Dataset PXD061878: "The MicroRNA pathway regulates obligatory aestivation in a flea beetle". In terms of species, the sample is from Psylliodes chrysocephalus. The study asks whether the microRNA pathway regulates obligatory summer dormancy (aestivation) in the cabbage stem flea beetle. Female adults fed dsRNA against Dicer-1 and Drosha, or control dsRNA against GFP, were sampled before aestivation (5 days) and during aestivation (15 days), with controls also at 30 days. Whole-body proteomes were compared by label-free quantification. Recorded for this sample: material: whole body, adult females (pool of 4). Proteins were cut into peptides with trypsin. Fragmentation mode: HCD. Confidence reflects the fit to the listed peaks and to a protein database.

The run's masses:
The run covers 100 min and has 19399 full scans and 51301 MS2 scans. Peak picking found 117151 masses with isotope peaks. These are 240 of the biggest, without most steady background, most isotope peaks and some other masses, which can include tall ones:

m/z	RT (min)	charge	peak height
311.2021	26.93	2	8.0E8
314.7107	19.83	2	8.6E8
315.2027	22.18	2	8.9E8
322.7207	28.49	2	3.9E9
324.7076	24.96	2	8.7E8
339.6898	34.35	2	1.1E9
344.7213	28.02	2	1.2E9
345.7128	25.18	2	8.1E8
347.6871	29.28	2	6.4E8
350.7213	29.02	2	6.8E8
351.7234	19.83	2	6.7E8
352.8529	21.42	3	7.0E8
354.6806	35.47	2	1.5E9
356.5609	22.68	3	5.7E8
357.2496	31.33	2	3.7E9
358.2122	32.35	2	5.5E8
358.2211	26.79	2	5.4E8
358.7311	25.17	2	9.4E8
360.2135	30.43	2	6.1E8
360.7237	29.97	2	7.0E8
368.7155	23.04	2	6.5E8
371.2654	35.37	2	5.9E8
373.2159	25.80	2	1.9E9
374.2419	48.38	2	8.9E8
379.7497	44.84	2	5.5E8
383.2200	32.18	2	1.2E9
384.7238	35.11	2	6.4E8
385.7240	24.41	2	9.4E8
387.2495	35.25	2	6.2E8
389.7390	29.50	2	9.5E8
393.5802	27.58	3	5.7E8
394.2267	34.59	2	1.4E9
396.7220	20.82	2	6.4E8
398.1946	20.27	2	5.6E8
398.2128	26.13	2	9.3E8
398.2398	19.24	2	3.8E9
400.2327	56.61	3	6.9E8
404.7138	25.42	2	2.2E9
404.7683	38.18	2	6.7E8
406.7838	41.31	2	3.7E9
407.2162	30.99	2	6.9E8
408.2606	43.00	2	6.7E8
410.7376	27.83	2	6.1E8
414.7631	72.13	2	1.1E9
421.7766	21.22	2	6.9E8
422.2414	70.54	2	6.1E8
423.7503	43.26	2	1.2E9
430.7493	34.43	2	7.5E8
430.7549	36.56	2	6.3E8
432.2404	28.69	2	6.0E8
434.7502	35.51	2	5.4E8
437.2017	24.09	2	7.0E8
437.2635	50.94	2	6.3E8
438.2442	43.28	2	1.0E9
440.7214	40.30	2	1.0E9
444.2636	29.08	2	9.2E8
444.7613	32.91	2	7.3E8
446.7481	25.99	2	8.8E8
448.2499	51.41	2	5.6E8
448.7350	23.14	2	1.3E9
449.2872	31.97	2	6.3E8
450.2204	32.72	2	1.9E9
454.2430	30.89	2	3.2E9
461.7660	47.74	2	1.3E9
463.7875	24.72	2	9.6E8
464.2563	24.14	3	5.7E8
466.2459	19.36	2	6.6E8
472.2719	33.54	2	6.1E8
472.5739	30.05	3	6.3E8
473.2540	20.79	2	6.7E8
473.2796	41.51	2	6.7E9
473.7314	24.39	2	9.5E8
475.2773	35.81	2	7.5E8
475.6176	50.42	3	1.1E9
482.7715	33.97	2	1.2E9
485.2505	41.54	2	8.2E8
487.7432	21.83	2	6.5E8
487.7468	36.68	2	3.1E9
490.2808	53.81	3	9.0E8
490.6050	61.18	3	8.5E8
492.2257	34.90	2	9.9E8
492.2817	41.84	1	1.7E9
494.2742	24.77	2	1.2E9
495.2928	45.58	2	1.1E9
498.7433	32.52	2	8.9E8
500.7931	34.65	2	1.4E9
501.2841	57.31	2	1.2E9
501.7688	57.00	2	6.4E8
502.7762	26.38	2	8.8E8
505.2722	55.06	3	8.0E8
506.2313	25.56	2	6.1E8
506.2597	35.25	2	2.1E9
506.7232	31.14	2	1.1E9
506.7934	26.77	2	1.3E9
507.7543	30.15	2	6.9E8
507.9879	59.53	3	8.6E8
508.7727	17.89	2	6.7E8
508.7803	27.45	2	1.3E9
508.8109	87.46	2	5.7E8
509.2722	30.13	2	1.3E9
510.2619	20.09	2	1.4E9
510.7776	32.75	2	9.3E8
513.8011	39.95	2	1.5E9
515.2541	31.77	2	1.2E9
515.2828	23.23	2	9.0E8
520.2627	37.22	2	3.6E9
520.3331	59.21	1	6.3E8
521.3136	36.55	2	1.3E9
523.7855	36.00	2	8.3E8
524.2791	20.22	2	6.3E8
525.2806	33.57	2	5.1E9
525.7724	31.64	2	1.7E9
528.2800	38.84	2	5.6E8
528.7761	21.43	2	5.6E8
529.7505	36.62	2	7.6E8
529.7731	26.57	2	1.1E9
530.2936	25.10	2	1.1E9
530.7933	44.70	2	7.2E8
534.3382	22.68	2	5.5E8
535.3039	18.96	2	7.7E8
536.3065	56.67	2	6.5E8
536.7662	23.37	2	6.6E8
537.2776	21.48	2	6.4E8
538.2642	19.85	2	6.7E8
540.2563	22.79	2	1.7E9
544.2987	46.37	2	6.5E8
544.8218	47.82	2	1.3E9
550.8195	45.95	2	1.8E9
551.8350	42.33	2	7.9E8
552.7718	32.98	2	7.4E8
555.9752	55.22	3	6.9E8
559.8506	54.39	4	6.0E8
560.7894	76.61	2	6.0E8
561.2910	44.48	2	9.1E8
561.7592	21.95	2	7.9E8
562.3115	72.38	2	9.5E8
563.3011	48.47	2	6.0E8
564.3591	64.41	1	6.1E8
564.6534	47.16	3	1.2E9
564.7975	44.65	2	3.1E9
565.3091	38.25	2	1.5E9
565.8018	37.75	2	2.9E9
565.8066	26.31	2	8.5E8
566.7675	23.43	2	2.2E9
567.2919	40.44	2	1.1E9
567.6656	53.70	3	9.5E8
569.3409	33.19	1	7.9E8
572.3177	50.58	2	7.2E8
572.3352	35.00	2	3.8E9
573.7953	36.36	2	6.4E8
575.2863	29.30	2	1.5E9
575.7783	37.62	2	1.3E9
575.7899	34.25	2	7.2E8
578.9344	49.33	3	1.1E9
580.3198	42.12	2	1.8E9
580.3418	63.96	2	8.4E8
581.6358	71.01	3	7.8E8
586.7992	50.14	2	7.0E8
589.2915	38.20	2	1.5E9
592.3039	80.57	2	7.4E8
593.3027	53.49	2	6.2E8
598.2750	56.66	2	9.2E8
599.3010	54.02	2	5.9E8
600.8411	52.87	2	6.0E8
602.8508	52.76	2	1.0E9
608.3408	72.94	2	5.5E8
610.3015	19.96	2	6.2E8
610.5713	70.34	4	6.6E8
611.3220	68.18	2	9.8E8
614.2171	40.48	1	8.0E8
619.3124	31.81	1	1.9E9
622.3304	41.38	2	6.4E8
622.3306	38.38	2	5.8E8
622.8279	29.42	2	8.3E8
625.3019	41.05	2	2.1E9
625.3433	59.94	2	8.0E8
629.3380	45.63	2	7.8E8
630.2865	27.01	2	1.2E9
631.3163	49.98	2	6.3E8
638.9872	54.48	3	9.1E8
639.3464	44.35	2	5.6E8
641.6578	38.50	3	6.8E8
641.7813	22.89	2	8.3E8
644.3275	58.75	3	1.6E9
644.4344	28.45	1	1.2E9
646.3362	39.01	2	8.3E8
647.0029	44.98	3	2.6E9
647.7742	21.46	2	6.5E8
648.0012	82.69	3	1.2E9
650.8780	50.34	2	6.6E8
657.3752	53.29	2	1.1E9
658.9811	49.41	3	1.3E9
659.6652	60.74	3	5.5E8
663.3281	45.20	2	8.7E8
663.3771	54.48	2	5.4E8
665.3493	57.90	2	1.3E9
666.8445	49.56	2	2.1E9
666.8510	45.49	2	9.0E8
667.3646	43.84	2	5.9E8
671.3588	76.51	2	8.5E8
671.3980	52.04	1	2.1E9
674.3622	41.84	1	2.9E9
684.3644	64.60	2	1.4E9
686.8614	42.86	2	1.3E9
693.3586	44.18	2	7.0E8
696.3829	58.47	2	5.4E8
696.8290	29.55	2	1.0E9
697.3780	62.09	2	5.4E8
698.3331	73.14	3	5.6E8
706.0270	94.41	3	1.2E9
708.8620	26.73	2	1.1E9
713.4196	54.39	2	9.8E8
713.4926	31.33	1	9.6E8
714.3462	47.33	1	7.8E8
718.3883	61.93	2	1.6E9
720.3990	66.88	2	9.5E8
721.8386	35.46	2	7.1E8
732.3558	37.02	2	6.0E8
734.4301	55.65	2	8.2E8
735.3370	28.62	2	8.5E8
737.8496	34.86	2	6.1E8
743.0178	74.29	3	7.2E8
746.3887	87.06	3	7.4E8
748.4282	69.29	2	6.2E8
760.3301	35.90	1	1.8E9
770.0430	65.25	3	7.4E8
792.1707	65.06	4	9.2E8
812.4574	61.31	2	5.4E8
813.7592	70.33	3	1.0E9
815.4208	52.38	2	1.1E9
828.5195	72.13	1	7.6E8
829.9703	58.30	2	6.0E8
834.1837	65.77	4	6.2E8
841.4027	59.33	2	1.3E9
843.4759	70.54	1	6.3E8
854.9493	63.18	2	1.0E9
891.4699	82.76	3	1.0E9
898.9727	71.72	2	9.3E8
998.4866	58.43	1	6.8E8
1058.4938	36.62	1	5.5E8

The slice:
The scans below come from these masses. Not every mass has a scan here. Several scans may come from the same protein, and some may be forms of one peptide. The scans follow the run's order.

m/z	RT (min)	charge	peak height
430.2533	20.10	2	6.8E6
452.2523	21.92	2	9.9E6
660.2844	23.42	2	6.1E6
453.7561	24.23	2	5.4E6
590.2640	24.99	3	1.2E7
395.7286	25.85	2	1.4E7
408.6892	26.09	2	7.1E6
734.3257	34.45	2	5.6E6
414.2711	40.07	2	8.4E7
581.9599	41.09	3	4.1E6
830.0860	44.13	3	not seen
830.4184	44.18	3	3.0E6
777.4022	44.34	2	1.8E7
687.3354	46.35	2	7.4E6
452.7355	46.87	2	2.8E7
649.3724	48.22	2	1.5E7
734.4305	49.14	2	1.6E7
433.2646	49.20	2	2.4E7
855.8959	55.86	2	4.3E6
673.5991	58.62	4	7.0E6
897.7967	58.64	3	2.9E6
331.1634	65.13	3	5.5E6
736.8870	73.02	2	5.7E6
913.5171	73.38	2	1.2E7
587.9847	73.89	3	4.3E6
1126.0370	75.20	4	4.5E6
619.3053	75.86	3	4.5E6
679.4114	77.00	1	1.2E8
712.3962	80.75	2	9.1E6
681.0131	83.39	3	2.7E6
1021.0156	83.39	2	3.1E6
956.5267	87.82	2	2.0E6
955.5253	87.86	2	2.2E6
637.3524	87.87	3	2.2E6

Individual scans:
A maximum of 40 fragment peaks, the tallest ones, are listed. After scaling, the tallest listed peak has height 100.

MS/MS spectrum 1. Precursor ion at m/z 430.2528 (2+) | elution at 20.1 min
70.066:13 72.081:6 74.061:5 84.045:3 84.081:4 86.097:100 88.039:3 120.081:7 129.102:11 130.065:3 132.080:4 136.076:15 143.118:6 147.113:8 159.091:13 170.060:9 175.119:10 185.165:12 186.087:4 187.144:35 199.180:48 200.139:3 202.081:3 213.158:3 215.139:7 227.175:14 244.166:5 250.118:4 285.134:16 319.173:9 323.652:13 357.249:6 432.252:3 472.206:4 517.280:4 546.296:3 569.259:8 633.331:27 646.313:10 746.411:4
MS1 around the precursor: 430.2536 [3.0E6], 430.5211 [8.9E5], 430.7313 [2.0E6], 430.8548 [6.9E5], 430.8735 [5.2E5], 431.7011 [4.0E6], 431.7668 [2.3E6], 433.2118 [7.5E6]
Plausible peptides:
1. ILSNIGSR | secure, 99%
Ion assignments: L/I immonium at 86.097; y1 at 175.119; a2 at 199.180; SN internal at 202.081; b2 at 227.175; y3 at 319.173; y4 at 432.252; y5 at 546.296; y6 at 633.331; y7 at 746.411

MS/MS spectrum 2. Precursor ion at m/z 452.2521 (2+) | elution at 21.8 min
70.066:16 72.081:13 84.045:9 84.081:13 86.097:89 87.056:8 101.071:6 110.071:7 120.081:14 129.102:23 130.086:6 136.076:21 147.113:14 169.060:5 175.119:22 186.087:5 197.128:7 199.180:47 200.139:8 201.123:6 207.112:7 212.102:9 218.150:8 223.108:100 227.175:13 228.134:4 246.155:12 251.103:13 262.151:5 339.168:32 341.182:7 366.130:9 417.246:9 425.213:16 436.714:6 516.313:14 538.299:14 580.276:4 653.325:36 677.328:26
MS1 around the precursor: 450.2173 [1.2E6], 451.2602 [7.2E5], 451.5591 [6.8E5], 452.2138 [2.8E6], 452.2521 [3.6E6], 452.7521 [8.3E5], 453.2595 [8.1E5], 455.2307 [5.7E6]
Plausible peptides:
1. LLPNTSMK | uncertain, 50%
Ion assignments: P immonium at 70.066; K-NH3 immonium at 84.081; L/I immonium at 86.097; N immonium at 87.056; y1-H2O at 129.102; y1-NH3 at 130.086; y1 at 147.113; a2 at 199.180; b2 at 227.175; y6^2 at 339.168; y5 at 580.276; y6 at 677.328
Looks chimeric with: SYDIYSR (2+, m/z 452.21): y1 at 175.119; b2 at 251.103; y2 at 262.151; b3 at 366.130; y3 at 425.213; y4 at 538.299; y5 at 653.325

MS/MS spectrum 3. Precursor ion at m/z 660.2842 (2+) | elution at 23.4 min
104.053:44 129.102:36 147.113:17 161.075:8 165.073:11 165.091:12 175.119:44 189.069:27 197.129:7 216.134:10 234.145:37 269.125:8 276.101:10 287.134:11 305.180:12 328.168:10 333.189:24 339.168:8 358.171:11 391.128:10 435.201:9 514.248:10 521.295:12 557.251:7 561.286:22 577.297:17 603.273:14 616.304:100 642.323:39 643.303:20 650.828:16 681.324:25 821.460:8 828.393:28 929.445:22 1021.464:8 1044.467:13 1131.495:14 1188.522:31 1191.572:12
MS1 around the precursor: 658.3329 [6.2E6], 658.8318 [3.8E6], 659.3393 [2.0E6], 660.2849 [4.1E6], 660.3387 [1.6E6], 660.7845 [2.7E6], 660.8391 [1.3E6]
Plausible peptides:
1. MGSDTFC[Carbamidomethyl]STVSK | secure, 99%
Ion assignments: M immonium at 104.053; y1-H2O at 129.102; y1 at 147.113; a2 at 161.075; b2 at 189.069; y2-H2O at 216.134; y2 at 234.145; b3 at 276.101; b4 at 391.128; y5 at 521.295; y10-H2O^2 at 557.251; y6 at 681.324; y7 at 828.393; y8 at 929.445; y9 at 1044.467; y10 at 1131.495; y11 at 1188.522

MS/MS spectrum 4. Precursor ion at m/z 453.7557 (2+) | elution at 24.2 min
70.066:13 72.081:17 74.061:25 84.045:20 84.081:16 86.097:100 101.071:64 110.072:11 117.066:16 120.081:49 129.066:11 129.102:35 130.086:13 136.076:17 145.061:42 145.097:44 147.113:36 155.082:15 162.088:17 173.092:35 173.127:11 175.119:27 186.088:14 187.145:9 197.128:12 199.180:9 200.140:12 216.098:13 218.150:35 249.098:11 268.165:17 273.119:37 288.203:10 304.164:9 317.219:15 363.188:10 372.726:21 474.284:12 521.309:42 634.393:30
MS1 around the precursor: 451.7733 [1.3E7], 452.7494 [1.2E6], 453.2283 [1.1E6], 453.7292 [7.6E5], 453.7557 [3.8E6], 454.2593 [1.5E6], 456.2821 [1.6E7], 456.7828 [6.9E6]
Plausible peptides:
1. SGQLGFVAK | secure, 99%
Ion assignments: V immonium at 72.081; Q-NH3 immonium at 84.045; K-NH3 immonium at 84.081; L/I immonium at 86.097; Q immonium at 101.071; a2 at 117.066; F immonium at 120.081; y1-H2O at 129.102; y1-NH3 at 130.086; b2 at 145.061; y1 at 147.113; GQ internal at 186.088; y2-H2O at 200.140; y2 at 218.150; b3 at 273.119; GFV internal at 304.164; y3 at 317.219; y5 at 521.309; y6 at 634.393

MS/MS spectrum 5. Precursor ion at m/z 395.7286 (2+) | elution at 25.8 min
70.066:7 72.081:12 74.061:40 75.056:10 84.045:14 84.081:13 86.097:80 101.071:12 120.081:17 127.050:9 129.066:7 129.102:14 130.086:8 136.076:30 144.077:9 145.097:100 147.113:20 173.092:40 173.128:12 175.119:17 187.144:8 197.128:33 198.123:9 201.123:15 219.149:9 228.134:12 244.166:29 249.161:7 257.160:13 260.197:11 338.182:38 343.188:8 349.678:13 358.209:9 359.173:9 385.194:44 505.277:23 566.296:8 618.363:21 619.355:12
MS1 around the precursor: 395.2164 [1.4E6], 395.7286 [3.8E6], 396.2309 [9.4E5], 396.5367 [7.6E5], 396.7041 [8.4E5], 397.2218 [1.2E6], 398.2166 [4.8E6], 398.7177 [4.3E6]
Plausible peptides:
1. TALNMLK | probable, 95%
Ion assignments: a1 at 74.061; K-NH3 immonium at 84.081; L/I immonium at 86.097; y1-H2O at 129.102; y1-NH3 at 130.086; a2 at 145.097; y1 at 147.113; b2 at 173.092; LN internal at 228.134; y2 at 260.197; LNM internal at 359.173; y4 at 505.277; y5 at 618.363

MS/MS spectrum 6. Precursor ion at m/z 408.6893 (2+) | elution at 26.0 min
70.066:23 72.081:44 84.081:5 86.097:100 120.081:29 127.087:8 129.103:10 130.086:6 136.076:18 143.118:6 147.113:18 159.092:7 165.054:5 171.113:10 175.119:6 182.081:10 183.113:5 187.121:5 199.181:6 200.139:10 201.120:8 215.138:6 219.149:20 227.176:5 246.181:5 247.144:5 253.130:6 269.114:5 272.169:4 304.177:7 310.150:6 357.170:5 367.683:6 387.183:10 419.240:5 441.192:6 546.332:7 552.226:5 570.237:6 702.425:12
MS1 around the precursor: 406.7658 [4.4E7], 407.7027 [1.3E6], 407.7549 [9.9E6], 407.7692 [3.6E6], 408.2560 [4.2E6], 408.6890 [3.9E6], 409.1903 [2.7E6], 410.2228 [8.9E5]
Plausible peptides:
1. VFEMGPH | uncertain, 60%
Ion assignments: P immonium at 70.066; V immonium at 72.081; F immonium at 120.081; a2 at 219.149; b2 at 247.144; y2 at 253.130; y3 at 310.150; y4 at 441.192; y5-H2O at 552.226; y5 at 570.237

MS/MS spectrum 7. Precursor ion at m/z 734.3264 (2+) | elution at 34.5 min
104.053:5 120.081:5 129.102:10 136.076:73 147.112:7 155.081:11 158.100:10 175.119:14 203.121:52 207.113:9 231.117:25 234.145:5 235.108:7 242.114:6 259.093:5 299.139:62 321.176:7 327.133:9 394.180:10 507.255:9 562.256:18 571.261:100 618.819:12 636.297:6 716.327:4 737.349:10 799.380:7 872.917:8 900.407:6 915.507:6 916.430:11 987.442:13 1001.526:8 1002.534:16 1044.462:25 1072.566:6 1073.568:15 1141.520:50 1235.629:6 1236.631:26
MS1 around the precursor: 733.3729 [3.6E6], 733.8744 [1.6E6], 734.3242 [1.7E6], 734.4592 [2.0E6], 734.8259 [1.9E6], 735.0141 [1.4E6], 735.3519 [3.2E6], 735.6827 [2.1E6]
Plausible peptides:
1. YYPGSYTEWSSK | secure, 99%
Ion assignments: y1-H2O at 129.102; Y immonium at 136.076; y1 at 147.112; PG internal at 155.081; y2 at 234.145; PGS internal at 242.114; a2 at 299.139; y3 at 321.176; b2 at 327.133; y4 at 507.255; y10-H2O^2 at 562.256; y10^2 at 571.261; y5 at 636.297; y6 at 737.349; y7 at 900.407; y8 at 987.442; y9 at 1044.462; y10 at 1141.520
Looks chimeric with: MVYASSFEYLKK (2+, m/z 733.37): b2 at 231.117; b3 at 394.180; y8 at 1001.526; y9 at 1072.566; y10 at 1235.629

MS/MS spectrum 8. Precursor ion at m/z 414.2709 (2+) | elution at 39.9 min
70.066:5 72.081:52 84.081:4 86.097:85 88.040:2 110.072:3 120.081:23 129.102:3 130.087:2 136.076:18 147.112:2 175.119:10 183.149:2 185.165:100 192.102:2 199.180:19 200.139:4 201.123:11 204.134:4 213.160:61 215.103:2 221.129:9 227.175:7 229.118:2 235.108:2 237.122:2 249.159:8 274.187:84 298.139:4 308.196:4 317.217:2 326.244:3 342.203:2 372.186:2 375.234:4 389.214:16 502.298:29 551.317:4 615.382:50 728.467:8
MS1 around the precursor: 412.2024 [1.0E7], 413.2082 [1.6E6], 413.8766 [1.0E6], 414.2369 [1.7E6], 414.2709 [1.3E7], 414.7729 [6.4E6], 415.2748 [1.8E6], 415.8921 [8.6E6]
Plausible peptides:
1. VLIIDVR | favoured, 75%
2. VIILDVR | outside chance, 25%
I/L variants: identical fragment masses.
Ion assignments (first sequence): V immonium at 72.081; L/I immonium at 86.097; D immonium at 88.040; y1 at 175.119; a2 at 185.165; LI-CO internal at 199.180; ID-CO internal at 201.123; b2 at 213.160; DV internal at 215.103; LI internal at 227.175; ID internal at 229.118; y2 at 274.187; y5^2 at 308.196; b3 at 326.244; IID internal at 342.203; y3-NH3 at 372.186; y3 at 389.214; y4 at 502.298; y5 at 615.382; y6 at 728.467

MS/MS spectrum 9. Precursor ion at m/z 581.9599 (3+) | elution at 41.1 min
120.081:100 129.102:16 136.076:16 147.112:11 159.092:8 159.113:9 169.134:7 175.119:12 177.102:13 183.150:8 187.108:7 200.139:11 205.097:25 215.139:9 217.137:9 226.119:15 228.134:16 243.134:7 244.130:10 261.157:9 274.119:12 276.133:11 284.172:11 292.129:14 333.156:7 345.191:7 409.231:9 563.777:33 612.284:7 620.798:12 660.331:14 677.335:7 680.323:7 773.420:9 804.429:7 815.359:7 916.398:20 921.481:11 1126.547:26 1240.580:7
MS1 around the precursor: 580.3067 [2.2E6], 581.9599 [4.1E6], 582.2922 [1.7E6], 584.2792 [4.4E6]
Plausible peptides:
1. FGSVINPITC[Carbamidomethyl]HAWNK | secure, 99%
Ion assignments: F immonium at 120.081; y1-H2O at 129.102; y1 at 147.112; W immonium at 159.092; SV-CO internal at 159.113; a2 at 177.102; SV internal at 187.108; IN-CO internal at 200.139; b2 at 205.097; IT internal at 215.139; IN internal at 228.134; y2-NH3 at 244.130; y2 at 261.157; b3-H2O at 274.119; b3 at 292.129; y9^2 at 563.777; y10-NH3^2 at 612.284; y10^2 at 620.798; y11^2 at 677.335; y6 at 815.359; y7 at 916.398; y9 at 1126.547; y10 at 1240.580

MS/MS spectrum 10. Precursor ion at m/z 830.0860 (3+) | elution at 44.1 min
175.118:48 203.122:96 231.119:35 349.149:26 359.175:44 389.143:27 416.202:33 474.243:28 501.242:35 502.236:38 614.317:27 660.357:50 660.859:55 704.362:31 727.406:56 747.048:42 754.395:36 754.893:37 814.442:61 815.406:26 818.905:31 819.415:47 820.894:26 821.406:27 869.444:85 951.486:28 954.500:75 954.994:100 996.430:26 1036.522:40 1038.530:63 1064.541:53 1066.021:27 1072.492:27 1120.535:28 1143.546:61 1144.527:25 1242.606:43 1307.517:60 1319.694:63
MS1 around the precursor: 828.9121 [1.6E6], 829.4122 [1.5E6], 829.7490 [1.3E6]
Plausible peptides:
1. MVQGYGLTETSPAISHSPINVER picked at isotope +2 | secure, 99%
Ion assignments: y1 at 175.118; a2 at 203.122; b2 at 231.119; QGY internal at 349.149; b3 at 359.175; b4 at 416.202; y12^2 at 660.357; y12^2 M+1 at 660.859; y6 at 727.406; y14^2 at 754.395; y14^2 M+1 at 754.893; y7 at 814.442; y15^2 at 818.905; y16^2 at 869.444; y8 at 951.486; y18^2 at 954.500; y18^2 M+1 at 954.994; y9 at 1038.530; y20^2 at 1064.541; y12 at 1319.694

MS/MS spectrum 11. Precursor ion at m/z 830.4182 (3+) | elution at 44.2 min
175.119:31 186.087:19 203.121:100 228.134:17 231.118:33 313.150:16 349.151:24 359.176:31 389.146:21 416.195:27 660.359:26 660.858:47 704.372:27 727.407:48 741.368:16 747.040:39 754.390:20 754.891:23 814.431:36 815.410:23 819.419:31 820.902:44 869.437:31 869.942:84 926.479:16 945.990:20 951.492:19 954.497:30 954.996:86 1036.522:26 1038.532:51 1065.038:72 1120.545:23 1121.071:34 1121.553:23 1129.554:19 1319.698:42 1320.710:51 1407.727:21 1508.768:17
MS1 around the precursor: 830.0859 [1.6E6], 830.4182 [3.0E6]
Plausible peptides:
1. MVQGYGLTETSPAISHSPINVER picked at isotope +3 | secure, 99%
Ion assignments: y1 at 175.119; QG internal at 186.087; a2 at 203.121; VQ internal at 228.134; b2 at 231.118; QGY internal at 349.151; b3 at 359.176; b4 at 416.195; y12^2 at 660.359; y12^2 M+1 at 660.858; y6 at 727.407; y14^2 at 754.390; y14^2 M+1 at 754.891; y7 at 814.431; y16^2 at 869.437; y16^2 M+1 at 869.942; y18-NH3^2 at 945.990; y8 at 951.492; y18^2 at 954.497; y18^2 M+1 at 954.996; y9 at 1038.532; y12 at 1319.698; y12 M+1 at 1320.710

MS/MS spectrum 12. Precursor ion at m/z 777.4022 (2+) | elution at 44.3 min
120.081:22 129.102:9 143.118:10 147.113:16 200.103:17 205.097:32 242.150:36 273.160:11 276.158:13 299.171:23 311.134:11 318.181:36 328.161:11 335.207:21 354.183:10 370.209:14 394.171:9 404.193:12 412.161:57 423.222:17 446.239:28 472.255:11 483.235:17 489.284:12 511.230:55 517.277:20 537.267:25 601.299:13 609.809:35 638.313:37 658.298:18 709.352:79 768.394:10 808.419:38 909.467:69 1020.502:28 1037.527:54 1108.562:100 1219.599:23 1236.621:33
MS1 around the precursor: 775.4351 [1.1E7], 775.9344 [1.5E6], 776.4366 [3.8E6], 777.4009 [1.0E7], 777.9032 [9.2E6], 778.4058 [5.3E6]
Plausible peptides:
1. FGIQAQTVATNFEK | secure, 99%
Ion assignments: F immonium at 120.081; y1-H2O at 129.102; y1 at 147.113; QA internal at 200.103; b2 at 205.097; IQ internal at 242.150; y2 at 276.158; GIQ internal at 299.171; b3 at 318.181; QAQ internal at 328.161; GIQA internal at 370.209; y3 at 423.222; b4 at 446.239; a5 at 489.284; b5 at 517.277; y4 at 537.267; y11-H2O^2 at 609.809; y5 at 638.313; y6 at 709.352; p-H2O^2 at 768.394; y7 at 808.419; y8 at 909.467; y9-NH3 at 1020.502; y9 at 1037.527; y10 at 1108.562; y11-NH3 at 1219.599; y11 at 1236.621

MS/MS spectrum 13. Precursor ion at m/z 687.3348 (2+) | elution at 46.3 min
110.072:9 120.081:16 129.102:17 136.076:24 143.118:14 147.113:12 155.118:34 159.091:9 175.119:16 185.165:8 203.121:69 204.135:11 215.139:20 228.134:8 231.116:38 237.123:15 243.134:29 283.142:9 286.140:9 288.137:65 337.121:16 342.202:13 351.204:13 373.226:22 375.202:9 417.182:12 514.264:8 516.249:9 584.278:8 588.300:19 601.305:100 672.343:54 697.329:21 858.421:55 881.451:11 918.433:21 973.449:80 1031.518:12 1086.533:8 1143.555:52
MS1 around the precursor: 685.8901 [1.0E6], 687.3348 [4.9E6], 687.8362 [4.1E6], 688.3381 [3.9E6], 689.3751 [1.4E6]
Plausible peptides:
1. VMGIDWAPNTNR | secure, 99%
Ion assignments: W immonium at 159.091; y1 at 175.119; a2 at 203.121; b2 at 231.116; APN internal at 283.142; GID internal at 286.140; b3 at 288.137; MGID internal at 417.182; b5 at 516.249; y5-NH3 at 584.278; y5 at 601.305; y6 at 672.343; y7 at 858.421; y8 at 973.449; y9 at 1086.533; y10 at 1143.555

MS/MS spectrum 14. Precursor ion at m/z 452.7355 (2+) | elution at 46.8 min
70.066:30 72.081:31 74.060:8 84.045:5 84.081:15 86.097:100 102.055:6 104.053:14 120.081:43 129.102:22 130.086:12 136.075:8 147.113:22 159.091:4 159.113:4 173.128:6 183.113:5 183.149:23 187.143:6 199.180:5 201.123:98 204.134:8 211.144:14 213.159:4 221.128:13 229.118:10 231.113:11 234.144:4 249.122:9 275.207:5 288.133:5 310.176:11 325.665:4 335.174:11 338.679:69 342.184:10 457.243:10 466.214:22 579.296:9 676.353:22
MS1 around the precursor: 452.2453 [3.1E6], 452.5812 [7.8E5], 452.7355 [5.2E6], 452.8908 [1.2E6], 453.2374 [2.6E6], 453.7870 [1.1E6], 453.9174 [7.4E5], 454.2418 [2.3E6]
Plausible peptides:
1. DLPIMMGK | secure, 99%
Ion assignments: P immonium at 70.066; K-NH3 immonium at 84.081; L/I immonium at 86.097; M immonium at 104.053; y1-H2O at 129.102; y1-NH3 at 130.086; y1 at 147.113; LP-CO internal at 183.149; a2 at 201.123; y2 at 204.134; LP internal at 211.144; b2 at 229.118; y3 at 335.174; y6^2 at 338.679; PIM internal at 342.184; y4 at 466.214; y5 at 579.296; y6 at 676.353

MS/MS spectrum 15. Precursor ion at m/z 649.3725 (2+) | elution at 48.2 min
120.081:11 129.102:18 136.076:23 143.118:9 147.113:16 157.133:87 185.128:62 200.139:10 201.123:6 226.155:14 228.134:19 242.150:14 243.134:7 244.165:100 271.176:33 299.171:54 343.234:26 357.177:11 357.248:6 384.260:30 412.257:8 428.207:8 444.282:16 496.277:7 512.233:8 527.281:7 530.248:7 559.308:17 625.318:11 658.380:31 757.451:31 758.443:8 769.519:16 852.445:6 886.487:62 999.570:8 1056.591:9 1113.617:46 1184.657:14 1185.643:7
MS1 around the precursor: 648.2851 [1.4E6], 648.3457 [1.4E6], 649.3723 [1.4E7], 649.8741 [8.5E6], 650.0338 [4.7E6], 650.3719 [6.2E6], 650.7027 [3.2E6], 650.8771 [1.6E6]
Plausible peptides:
1. LAGGIEVVDSIPK | secure, 99%
Ion assignments: y1-H2O at 129.102; y1 at 147.113; a2 at 157.133; b2 at 185.128; SI internal at 201.123; y2-H2O at 226.155; GGI internal at 228.134; b3 at 242.150; IE internal at 243.134; y2 at 244.165; a4 at 271.176; b4 at 299.171; GGIE internal at 357.177; y3 at 357.248; a5 at 384.260; b5 at 412.257; y4 at 444.282; y5 at 559.308; y6 at 658.380; y7 at 757.451; y8 at 886.487; y9 at 999.570; y10 at 1056.591; y11 at 1113.617; y12 at 1184.657

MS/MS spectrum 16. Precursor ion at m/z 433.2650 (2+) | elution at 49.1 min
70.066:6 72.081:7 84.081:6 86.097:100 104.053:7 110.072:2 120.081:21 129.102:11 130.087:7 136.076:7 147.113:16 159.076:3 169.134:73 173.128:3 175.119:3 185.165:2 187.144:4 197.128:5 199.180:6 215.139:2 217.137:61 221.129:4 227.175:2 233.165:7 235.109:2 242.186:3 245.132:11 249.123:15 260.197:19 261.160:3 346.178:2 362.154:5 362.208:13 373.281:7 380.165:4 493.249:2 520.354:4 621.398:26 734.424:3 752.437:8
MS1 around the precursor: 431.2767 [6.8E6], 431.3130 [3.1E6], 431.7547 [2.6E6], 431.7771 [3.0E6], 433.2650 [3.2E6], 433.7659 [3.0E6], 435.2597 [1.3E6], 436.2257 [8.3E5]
Plausible peptides:
1. LMTFILK | secure, 99%
Ion assignments: K-NH3 immonium at 84.081; L/I immonium at 86.097; M immonium at 104.053; F immonium at 120.081; y1-H2O at 129.102; y1-NH3 at 130.087; y1 at 147.113; IL-CO internal at 199.180; a2 at 217.137; TF-CO internal at 221.129; IL internal at 227.175; FI-CO internal at 233.165; y2-H2O at 242.186; b2 at 245.132; TF internal at 249.123; y2 at 260.197; FI internal at 261.160; b3 at 346.178; MTF-H2O internal at 362.154; TFI internal at 362.208; y3 at 373.281; MTF internal at 380.165; b4 at 493.249; y4 at 520.354; y5 at 621.398; y6-H2O at 734.424; y6 at 752.437

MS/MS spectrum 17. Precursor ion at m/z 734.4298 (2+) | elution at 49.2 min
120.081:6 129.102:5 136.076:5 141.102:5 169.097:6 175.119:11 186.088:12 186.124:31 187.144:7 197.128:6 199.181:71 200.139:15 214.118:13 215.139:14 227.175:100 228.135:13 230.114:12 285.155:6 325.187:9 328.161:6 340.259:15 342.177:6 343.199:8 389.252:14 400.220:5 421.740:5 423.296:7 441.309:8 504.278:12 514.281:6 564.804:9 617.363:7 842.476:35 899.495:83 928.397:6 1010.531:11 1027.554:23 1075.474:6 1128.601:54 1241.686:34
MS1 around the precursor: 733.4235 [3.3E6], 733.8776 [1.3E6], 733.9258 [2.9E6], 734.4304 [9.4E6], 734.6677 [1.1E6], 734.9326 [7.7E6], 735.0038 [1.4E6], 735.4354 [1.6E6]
Plausible peptides:
1. IIITQGPQLDTLR | secure, 99%
Ion assignments: y1 at 175.119; QG internal at 186.088; IT-CO internal at 187.144; IT-H2O internal at 197.128; a2 at 199.181; IT internal at 215.139; b2 at 227.175; TQ internal at 230.114; ITQ-H2O internal at 325.187; b3 at 340.259; ITQ internal at 343.199; y3 at 389.252; ITQG internal at 400.220; y7^2 at 421.740; b4-H2O at 423.296; b4 at 441.309; y4 at 504.278; y9^2 at 514.281; y10^2 at 564.804; y5 at 617.363; y7 at 842.476; y8 at 899.495; y9-NH3 at 1010.531; y9 at 1027.554; y10 at 1128.601; y11 at 1241.686

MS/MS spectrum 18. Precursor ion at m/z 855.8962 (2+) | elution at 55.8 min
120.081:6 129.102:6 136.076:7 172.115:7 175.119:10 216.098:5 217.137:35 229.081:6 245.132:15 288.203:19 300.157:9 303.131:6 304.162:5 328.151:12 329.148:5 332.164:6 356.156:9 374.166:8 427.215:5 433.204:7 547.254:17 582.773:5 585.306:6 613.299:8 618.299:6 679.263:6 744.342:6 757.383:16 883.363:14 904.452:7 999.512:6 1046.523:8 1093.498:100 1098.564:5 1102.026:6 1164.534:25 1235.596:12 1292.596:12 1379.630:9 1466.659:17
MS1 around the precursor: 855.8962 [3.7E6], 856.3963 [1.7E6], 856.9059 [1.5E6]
Plausible peptides:
1. MLSSGAAPLGFMDEER | secure, 99%
Ion assignments: F immonium at 120.081; y1 at 175.119; SGA internal at 216.098; a2 at 217.137; b2 at 245.132; SSGA internal at 303.131; y2 at 304.162; b3 at 332.164; y3 at 433.204; b6 at 547.254; y10^2 at 582.773; b7 at 618.299; y7 at 883.363; y9 at 1093.498; y10 at 1164.534; y12 at 1292.596; y13 at 1379.630; y14 at 1466.659

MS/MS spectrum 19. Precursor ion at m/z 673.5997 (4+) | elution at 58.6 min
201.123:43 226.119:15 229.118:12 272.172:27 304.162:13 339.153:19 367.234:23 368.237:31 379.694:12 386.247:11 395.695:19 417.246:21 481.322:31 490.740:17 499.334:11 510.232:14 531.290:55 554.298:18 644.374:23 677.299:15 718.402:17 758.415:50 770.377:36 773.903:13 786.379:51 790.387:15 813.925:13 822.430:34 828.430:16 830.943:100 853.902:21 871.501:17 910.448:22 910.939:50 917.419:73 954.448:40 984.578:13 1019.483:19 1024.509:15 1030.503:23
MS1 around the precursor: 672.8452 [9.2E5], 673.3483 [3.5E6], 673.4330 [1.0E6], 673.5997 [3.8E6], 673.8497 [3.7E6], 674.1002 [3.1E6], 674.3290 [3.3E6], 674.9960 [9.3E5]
Plausible peptides:
1. ADSVHYLMLPQANHELINLNIER picked at isotope +1 | secure, 99%
Ion assignments: PQ internal at 226.119; y2 at 304.162; y3 at 417.246; b5 at 510.232; y4 at 531.290; y14^3 at 554.298; y5 at 644.374; PQANHE internal at 677.299; y6 at 758.415; y13-NH3^2 at 773.903; b7 at 786.379; y14-NH3^2 at 822.430; y14^2 at 830.943; b15^2 at 853.902; y7 at 871.501; b16^2 at 910.448; b8 at 917.419; y8 at 984.578; b9 at 1030.503

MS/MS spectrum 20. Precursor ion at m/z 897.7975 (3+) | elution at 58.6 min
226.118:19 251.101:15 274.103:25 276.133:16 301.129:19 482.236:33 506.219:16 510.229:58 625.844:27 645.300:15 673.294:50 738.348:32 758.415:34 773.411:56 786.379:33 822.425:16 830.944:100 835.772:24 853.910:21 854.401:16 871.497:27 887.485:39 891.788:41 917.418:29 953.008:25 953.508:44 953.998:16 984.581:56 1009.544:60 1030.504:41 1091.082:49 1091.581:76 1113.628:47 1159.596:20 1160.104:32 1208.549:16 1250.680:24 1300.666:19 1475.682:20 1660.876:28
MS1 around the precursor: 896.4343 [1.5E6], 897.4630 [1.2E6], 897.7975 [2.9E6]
Plausible peptides:
1. ADSVHYLMLPQANHELINLNIER picked at isotope +1 | secure, 99%
Ion assignments: PQ internal at 226.118; b3 at 274.103; HY internal at 301.129; a5 at 482.236; b5 at 510.229; y10^2 at 625.844; a6 at 645.300; b6 at 673.294; y6 at 758.415; y13-H2O^2 at 773.411; b7 at 786.379; y14-NH3^2 at 822.425; y14^2 at 830.944; b15^2 at 853.910; y7 at 871.497; y15^2 at 887.485; p-NH3^3 at 891.788; b8 at 917.418; y16^2 at 953.008; y16^2 M+1 at 953.508; y8 at 984.581; y17^2 at 1009.544; b9 at 1030.504; y18^2 at 1091.082; y18^2 M+1 at 1091.581; y9 at 1113.628; y19^2 at 1159.596; y19^2 M+1 at 1160.104; y10 at 1250.680; y14 at 1660.876

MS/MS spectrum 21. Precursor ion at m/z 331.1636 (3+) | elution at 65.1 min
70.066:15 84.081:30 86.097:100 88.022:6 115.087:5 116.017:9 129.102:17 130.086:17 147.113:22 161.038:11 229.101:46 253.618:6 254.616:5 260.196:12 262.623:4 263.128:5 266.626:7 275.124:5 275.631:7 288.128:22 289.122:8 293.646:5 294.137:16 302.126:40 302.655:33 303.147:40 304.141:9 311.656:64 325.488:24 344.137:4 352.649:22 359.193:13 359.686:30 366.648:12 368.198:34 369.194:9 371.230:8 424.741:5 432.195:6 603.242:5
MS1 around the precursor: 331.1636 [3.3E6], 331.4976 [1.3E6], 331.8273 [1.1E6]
Plausible peptides:
1. FYYEELK | favoured, 65%
Ion assignments: K-NH3 immonium at 84.081; L/I immonium at 86.097; y1-H2O at 129.102; y1-NH3 at 130.086; y1 at 147.113; y2 at 260.196; p-NH3^3 at 325.488; y3-H2O at 371.230; b4 at 603.242

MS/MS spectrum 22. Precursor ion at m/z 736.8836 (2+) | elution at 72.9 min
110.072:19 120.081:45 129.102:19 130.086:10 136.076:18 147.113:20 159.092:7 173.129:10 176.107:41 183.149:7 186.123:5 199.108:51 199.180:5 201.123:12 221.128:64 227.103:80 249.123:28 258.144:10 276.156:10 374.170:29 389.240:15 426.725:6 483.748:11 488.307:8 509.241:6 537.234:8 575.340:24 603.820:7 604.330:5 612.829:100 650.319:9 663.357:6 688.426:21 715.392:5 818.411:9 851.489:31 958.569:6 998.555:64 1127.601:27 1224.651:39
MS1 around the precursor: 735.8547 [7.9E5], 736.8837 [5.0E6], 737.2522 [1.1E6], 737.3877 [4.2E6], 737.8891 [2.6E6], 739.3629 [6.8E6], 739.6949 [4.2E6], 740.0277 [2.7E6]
Plausible peptides:
1. FTPEFYLSVLEK | probable, 90%
Ion assignments: F immonium at 120.081; y1-H2O at 129.102; y1-NH3 at 130.086; Y immonium at 136.076; y1 at 147.113; LS-CO internal at 173.129; TP internal at 199.108; LS internal at 201.123; a2 at 221.128; PE internal at 227.103; b2 at 249.123; y2-H2O at 258.144; y2 at 276.156; PEF internal at 374.170; y3 at 389.240; y4 at 488.307; PEFY internal at 537.234; y5 at 575.340; y10-H2O^2 at 603.820; y10^2 at 612.829; PEFYL internal at 650.319; y11^2 at 663.357; y6 at 688.426; y7 at 851.489; y8 at 998.555; y9 at 1127.601; y10 at 1224.651

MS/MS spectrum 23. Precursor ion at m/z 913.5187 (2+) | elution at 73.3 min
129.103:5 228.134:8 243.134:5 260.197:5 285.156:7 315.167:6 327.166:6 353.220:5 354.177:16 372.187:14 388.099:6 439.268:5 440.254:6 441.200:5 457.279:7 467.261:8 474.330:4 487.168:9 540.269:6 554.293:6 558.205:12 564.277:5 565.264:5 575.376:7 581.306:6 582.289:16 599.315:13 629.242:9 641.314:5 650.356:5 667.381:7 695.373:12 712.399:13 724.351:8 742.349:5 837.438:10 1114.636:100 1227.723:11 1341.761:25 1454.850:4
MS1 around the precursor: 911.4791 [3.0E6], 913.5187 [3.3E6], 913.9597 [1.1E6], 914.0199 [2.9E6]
Plausible peptides:
1. IGNSINIPVDEVTTILK | secure, 99%
Ion assignments: y1-H2O at 129.103; IN internal at 228.134; y2 at 260.197; b3 at 285.156; NSI internal at 315.167; b4-H2O at 354.177; b4 at 372.187; PVDE internal at 441.200; b5-H2O at 467.261; y4 at 474.330; PVDEV internal at 540.269; y5 at 575.376; b6-H2O at 581.306; b6-NH3 at 582.289; b6 at 599.315; PVDEVT internal at 641.314; b7-NH3 at 695.373; b7 at 712.399; y10 at 1114.636; y11 at 1227.723; y12 at 1341.761; y13 at 1454.850

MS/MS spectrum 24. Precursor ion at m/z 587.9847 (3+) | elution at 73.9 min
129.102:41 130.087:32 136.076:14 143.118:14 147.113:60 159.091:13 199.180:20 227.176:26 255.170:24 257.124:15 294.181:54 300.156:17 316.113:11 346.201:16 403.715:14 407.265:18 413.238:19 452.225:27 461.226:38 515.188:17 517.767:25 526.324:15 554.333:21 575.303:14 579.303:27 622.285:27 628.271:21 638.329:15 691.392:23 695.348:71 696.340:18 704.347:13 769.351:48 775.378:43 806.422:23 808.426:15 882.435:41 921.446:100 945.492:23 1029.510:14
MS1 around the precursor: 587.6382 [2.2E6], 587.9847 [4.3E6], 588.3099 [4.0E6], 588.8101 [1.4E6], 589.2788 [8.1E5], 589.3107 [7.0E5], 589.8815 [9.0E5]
Plausible peptides:
1. ILDALLGEEIGSVYNR | probable, 90%
Ion assignments: Y immonium at 136.076; a2 at 199.180; b2 at 227.176; LDA internal at 300.156; GEE internal at 316.113; b4 at 413.238; y3 at 452.225; b5 at 526.324; y5 at 638.329; y6 at 695.348; y7 at 808.426

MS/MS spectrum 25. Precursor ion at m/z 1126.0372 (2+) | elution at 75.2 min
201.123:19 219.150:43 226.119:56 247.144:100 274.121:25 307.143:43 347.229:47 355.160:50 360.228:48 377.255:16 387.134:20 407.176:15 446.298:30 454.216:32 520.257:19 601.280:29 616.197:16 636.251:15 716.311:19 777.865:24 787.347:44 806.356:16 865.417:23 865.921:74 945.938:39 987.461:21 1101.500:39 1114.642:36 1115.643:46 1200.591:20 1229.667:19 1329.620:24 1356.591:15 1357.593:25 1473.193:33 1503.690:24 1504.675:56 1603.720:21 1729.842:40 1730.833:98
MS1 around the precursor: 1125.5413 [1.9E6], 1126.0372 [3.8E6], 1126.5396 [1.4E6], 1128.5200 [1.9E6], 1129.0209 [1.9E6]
Plausible peptides:
1. FVLC[Carbamidomethyl]PEC[Carbamidomethyl]DN[Deamidated]PETDLIVSLK picked at isotope +1 | probable, 85%
Ion assignments: SL internal at 201.123; a2 at 219.150; b2 at 247.144; LC[Carbamidomethyl] internal at 274.121; y3 at 347.229; b3 at 360.228; C[Carbamidomethyl]PE internal at 387.134; y4 at 446.298; b4 at 520.257; y15^2 at 865.921; y16^2 at 945.938; y10 at 1114.642; y10 M+1 at 1115.643; y11 at 1229.667; y15 at 1730.833

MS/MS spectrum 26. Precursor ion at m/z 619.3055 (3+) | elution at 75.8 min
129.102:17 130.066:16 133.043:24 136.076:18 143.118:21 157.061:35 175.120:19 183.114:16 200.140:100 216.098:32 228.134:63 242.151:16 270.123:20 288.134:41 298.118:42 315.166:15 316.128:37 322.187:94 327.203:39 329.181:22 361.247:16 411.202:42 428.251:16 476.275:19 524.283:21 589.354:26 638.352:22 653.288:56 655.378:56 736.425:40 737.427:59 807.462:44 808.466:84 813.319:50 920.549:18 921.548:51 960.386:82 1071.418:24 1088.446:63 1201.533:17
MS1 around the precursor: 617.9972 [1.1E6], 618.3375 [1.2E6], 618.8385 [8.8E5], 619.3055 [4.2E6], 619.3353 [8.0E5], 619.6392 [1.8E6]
Plausible peptides:
1. NLVTNIIQFC[Carbamidomethyl]SEDFR | secure, 99%
Ion assignments: C(cam) immonium at 133.043; y1 at 175.120; a2 at 200.140; TN internal at 216.098; b2 at 228.134; IQ internal at 242.151; VTN internal at 315.166; y2 at 322.187; b3 at 327.203; TNI internal at 329.181; b4 at 428.251; b5-H2O at 524.283; b6-NH3 at 638.352; y5 at 653.288; b6 at 655.378; y6 at 813.319; y7 at 960.386; y8-NH3 at 1071.418; y8 at 1088.446; y9 at 1201.533
Looks chimeric with: EWLAFIDTLK (2+, m/z 618.34): b2 at 316.128; y3 at 361.247; y4 at 476.275; y5 at 589.354; y6 at 736.425; y7 at 807.462; y8 at 920.549

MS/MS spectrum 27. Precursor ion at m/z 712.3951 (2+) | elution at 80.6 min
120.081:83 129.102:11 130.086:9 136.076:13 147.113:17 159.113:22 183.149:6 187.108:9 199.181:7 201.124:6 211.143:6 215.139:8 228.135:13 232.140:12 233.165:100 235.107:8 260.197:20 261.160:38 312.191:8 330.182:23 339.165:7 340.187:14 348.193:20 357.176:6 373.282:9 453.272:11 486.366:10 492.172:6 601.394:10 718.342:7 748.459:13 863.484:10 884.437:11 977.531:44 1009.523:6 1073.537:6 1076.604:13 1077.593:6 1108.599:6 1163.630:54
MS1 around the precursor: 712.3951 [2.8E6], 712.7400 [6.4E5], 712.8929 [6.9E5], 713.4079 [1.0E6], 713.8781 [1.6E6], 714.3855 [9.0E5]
Plausible peptides:
1. LFSVNDFDLLLK | secure, 99%
Ion assignments: F immonium at 120.081; y1-H2O at 129.102; y1-NH3 at 130.086; y1 at 147.113; SV-CO internal at 159.113; SV internal at 187.108; a2 at 233.165; FS internal at 235.107; y2 at 260.197; b2 at 261.160; b3-H2O at 330.182; b3 at 348.193; y3 at 373.282; y4 at 486.366; NDFD internal at 492.172; y5 at 601.394; y6 at 748.459; y7 at 863.484; y8 at 977.531; y9 at 1076.604; y10 at 1163.630

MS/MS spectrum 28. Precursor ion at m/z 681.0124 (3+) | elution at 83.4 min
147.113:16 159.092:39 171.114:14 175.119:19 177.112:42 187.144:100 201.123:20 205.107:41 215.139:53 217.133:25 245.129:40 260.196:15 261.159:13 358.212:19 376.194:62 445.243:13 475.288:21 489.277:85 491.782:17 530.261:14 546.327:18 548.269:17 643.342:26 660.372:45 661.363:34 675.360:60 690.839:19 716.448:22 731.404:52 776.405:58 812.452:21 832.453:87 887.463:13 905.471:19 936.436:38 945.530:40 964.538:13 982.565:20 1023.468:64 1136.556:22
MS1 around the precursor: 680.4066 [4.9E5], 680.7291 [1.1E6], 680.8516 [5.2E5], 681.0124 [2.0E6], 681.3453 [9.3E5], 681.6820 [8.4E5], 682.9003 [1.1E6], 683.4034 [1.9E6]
Plausible peptides:
1. LGTEFLPFLSC[Carbamidomethyl]TWISNR | secure, 99%
Ion assignments: W immonium at 159.092; b2 at 171.114; y1 at 175.119; LS internal at 201.123; PF-CO internal at 217.133; PF internal at 245.129; FL internal at 261.159; FLP internal at 358.212; y3 at 376.194; PFLS internal at 445.243; y4 at 489.277; b5-H2O at 530.261; b5 at 548.269; b6-H2O at 643.342; b6 at 661.363; y5 at 675.360; y11^2 at 690.839; y6 at 776.405; b8-H2O at 887.463; b8 at 905.471; y7 at 936.436; y8 at 1023.468; y9 at 1136.556

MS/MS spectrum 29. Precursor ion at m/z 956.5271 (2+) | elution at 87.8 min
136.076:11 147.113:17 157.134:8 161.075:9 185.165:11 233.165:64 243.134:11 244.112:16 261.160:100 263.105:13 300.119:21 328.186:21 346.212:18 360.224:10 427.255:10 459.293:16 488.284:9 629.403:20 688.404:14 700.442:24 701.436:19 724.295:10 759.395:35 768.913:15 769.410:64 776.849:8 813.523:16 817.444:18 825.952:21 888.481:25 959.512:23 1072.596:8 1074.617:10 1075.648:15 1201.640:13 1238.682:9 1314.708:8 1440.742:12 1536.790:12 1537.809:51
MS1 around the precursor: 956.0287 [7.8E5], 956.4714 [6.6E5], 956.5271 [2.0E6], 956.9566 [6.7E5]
Plausible peptides:
1. FLLPSDYN[Deamidated]FIAGIIGAAK picked at isotope +1 | probable, 85%
2. FLLPSDYNFIAGIIGAAK picked at isotope +2 | outside chance, 5%
The extra dalton could be deamidation or an isotope peak.
Ion assignments (first sequence): Y immonium at 136.076; y1 at 147.113; a2 at 233.165; b2 at 261.160; N[Deamidated]F internal at 263.105; PSD internal at 300.119; y4 at 346.212; y5 at 459.293; y7 at 629.403; y8 at 700.442; y15^2 at 769.410; y9 at 813.523; y16-NH3^2 at 817.444; y16^2 at 825.952; y12 at 1238.682; y14 at 1440.742; y15 at 1537.809

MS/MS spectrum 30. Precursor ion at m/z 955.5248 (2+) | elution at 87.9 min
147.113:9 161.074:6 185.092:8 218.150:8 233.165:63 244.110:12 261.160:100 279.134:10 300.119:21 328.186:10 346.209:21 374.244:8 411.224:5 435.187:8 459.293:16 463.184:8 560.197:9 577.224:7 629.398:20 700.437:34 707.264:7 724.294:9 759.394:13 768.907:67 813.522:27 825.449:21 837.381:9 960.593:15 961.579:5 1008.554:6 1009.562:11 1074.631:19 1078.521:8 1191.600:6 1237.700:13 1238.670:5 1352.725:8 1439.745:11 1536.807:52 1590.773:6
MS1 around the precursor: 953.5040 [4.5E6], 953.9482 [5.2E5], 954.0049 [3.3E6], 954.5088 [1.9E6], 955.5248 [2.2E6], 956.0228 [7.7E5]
Plausible peptides:
1. FLLPSDYNFIAGIIGAAK | secure, 99%
Ion assignments: y1 at 147.113; PS internal at 185.092; y2 at 218.150; a2 at 233.165; b2 at 261.160; PSD internal at 300.119; y4 at 346.209; b3 at 374.244; y5 at 459.293; PSDY internal at 463.184; PSDYN internal at 577.224; y7 at 629.398; y8 at 700.437; PSDYNF internal at 724.294; y15^2 at 768.907; y9 at 813.522; y16^2 at 825.449; y10 at 960.593; y11 at 1074.631; y12 at 1237.700; y13 at 1352.725; y14 at 1439.745; y15 at 1536.807

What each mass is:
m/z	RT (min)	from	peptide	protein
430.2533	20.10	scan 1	ILSNIGSR	Ancient conserved domain protein 2 (A0A9P0DAV9)
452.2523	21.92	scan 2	LLPNTSMK (uncertain)	Uncharacterized protein (A0A9P0GGM8), if the peptide is right
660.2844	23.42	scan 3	MGSDTFC[Carbamidomethyl]STVSK	Uncharacterized protein (A0A9P0CFR0)
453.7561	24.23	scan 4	SGQLGFVAK	Actin-related protein 2/3 complex subunit (A0A9P0D2I2)
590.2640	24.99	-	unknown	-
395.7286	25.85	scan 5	TALNMLK	Uncharacterized protein (A0A9P0GGM8)
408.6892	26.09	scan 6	VFEMGPH (uncertain)	Proteasome subunit beta (A0A9P0GF49), if the peptide is right
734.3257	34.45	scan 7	YYPGSYTEWSSK	Rhodanese domain-containing protein (A0A9P0D5P3)
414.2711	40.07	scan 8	VLIIDVR (I or L uncertain)	Rhodanese domain-containing protein (A0A9P0D5P3)
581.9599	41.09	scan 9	FGSVINPITC[Carbamidomethyl]HAWNK	Actin-related protein 2/3 complex subunit (A0A9P0D2I2)
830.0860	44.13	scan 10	MVQGYGLTETSPAISHSPINVER picked at isotope +2	Uncharacterized protein (A0A9P0GGM8)
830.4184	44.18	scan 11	MVQGYGLTETSPAISHSPINVER picked at isotope +3	Uncharacterized protein (A0A9P0GGM8)
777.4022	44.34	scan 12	FGIQAQTVATNFEK	Proteasome subunit beta (A0A9P0GF49)
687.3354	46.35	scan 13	VMGIDWAPNTNR	Actin-related protein 2/3 complex subunit (A0A9P0D2I2)
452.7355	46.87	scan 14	DLPIMMGK	Uncharacterized protein (A0A9P0CFR0)
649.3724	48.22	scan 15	LAGGIEVVDSIPK	Uncharacterized protein (A0A9P0GGM8)
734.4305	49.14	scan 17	IIITQGPQLDTLR	Uncharacterized protein (A0A9P0GGM8)
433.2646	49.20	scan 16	LMTFILK	Eukaryotic translation initiation factor 5 (A0A9P0G539)
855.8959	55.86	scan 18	MLSSGAAPLGFMDEER	Uncharacterized protein (A0A9P0GGM8)
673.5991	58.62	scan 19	ADSVHYLMLPQANHELINLNIER picked at isotope +1	Isoleucine--tRNA ligase, cytoplasmic (A0A9P0CJN0)
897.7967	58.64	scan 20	ADSVHYLMLPQANHELINLNIER picked at isotope +1	Isoleucine--tRNA ligase, cytoplasmic (A0A9P0CJN0)
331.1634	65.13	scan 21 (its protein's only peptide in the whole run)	FYYEELK (uncertain)	Dynein regulatory complex subunit 2 (A0A9P0G8G2), if the peptide is right (rests on one peptide)
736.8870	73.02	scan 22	FTPEFYLSVLEK	Uncharacterized protein (A0A9P0GGM8)
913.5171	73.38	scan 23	IGNSINIPVDEVTTILK	Rhodanese domain-containing protein (A0A9P0D5P3)
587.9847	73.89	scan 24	ILDALLGEEIGSVYNR	Ancient conserved domain protein 2 (A0A9P0DAV9)
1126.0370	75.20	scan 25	FVLC[Carbamidomethyl]PEC[Carbamidomethyl]DN[Deamidated]PETDLIVSLK picked at isotope +1	Eukaryotic translation initiation factor 5 (A0A9P0G539)
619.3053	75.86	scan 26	NLVTNIIQFC[Carbamidomethyl]SEDFR	Uncharacterized protein (A0A9P0GGM8)
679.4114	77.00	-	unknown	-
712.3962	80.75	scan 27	LFSVNDFDLLLK	Isoleucine--tRNA ligase, cytoplasmic (A0A9P0CJN0)
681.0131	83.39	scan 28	LGTEFLPFLSC[Carbamidomethyl]TWISNR	Actin-related protein 2/3 complex subunit (A0A9P0D2I2)
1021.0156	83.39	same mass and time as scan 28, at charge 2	LGTEFLPFLSC[Carbamidomethyl]TWISNR	Actin-related protein 2/3 complex subunit (A0A9P0D2I2)
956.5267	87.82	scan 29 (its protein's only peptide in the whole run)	FLLPSDYN[Deamidated]FIAGIIGAAK picked at isotope +1	Carboxylesterase type B domain-containing protein (A0A9P0D2I1) (rests on one peptide)
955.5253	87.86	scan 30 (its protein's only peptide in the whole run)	FLLPSDYNFIAGIIGAAK	Carboxylesterase type B domain-containing protein (A0A9P0D2I1) (rests on one peptide)
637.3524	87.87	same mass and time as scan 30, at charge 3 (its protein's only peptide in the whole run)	FLLPSDYNFIAGIIGAAK	Carboxylesterase type B domain-containing protein (A0A9P0D2I1) (rests on one peptide)

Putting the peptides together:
- Scans 1 and 24: 2 peptides of Ancient conserved domain protein 2 (PSYICH_LOCUS13405, A0A9P0DAV9). These scans cover residues 349-356 and 455-470 of its 917 residues.
- Scans 3 and 14: 2 peptides of Uncharacterized protein (PSYICH_LOCUS2679, A0A9P0CFR0). These scans cover residues 92-103 and 126-133 of its 238 residues.
- Scans 4, 9, 13 and 28: 4 peptides of Actin-related protein 2/3 complex subunit (PSYICH_LOCUS9464, A0A9P0D2I2). These scans cover residues 7-21, 58-69, 247-263 and 282-290 of its 375 residues.
- Scans 5, 10, 11, 15, 17, 18, 22 and 26: 7 peptides of Uncharacterized protein (PSYICH_LOCUS9438, A0A9P0GGM8). These scans cover residues 152-171, 237-251, 295-306, 338-353, 365-387 and 554-566 of its 586 residues. Scan 2 may belong here too.
- Scans 7, 8 and 23: 3 peptides of Rhodanese domain-containing protein (PSYICH_LOCUS11817, A0A9P0D5P3). These scans cover residues 19-25, 36-52 and 100-111 of its 112 residues.
- Scans 16 and 25: 2 peptides of Eukaryotic translation initiation factor 5 (PSYICH_LOCUS3989, A0A9P0G539). These scans cover residues 96-114 and 137-143 of its 442 residues.
- Scans 19, 20 and 27: 2 peptides of Isoleucine--tRNA ligase, cytoplasmic (PSYICH_LOCUS5470, A0A9P0CJN0). These scans cover residues 798-820 and 1120-1131 of its 1206 residues.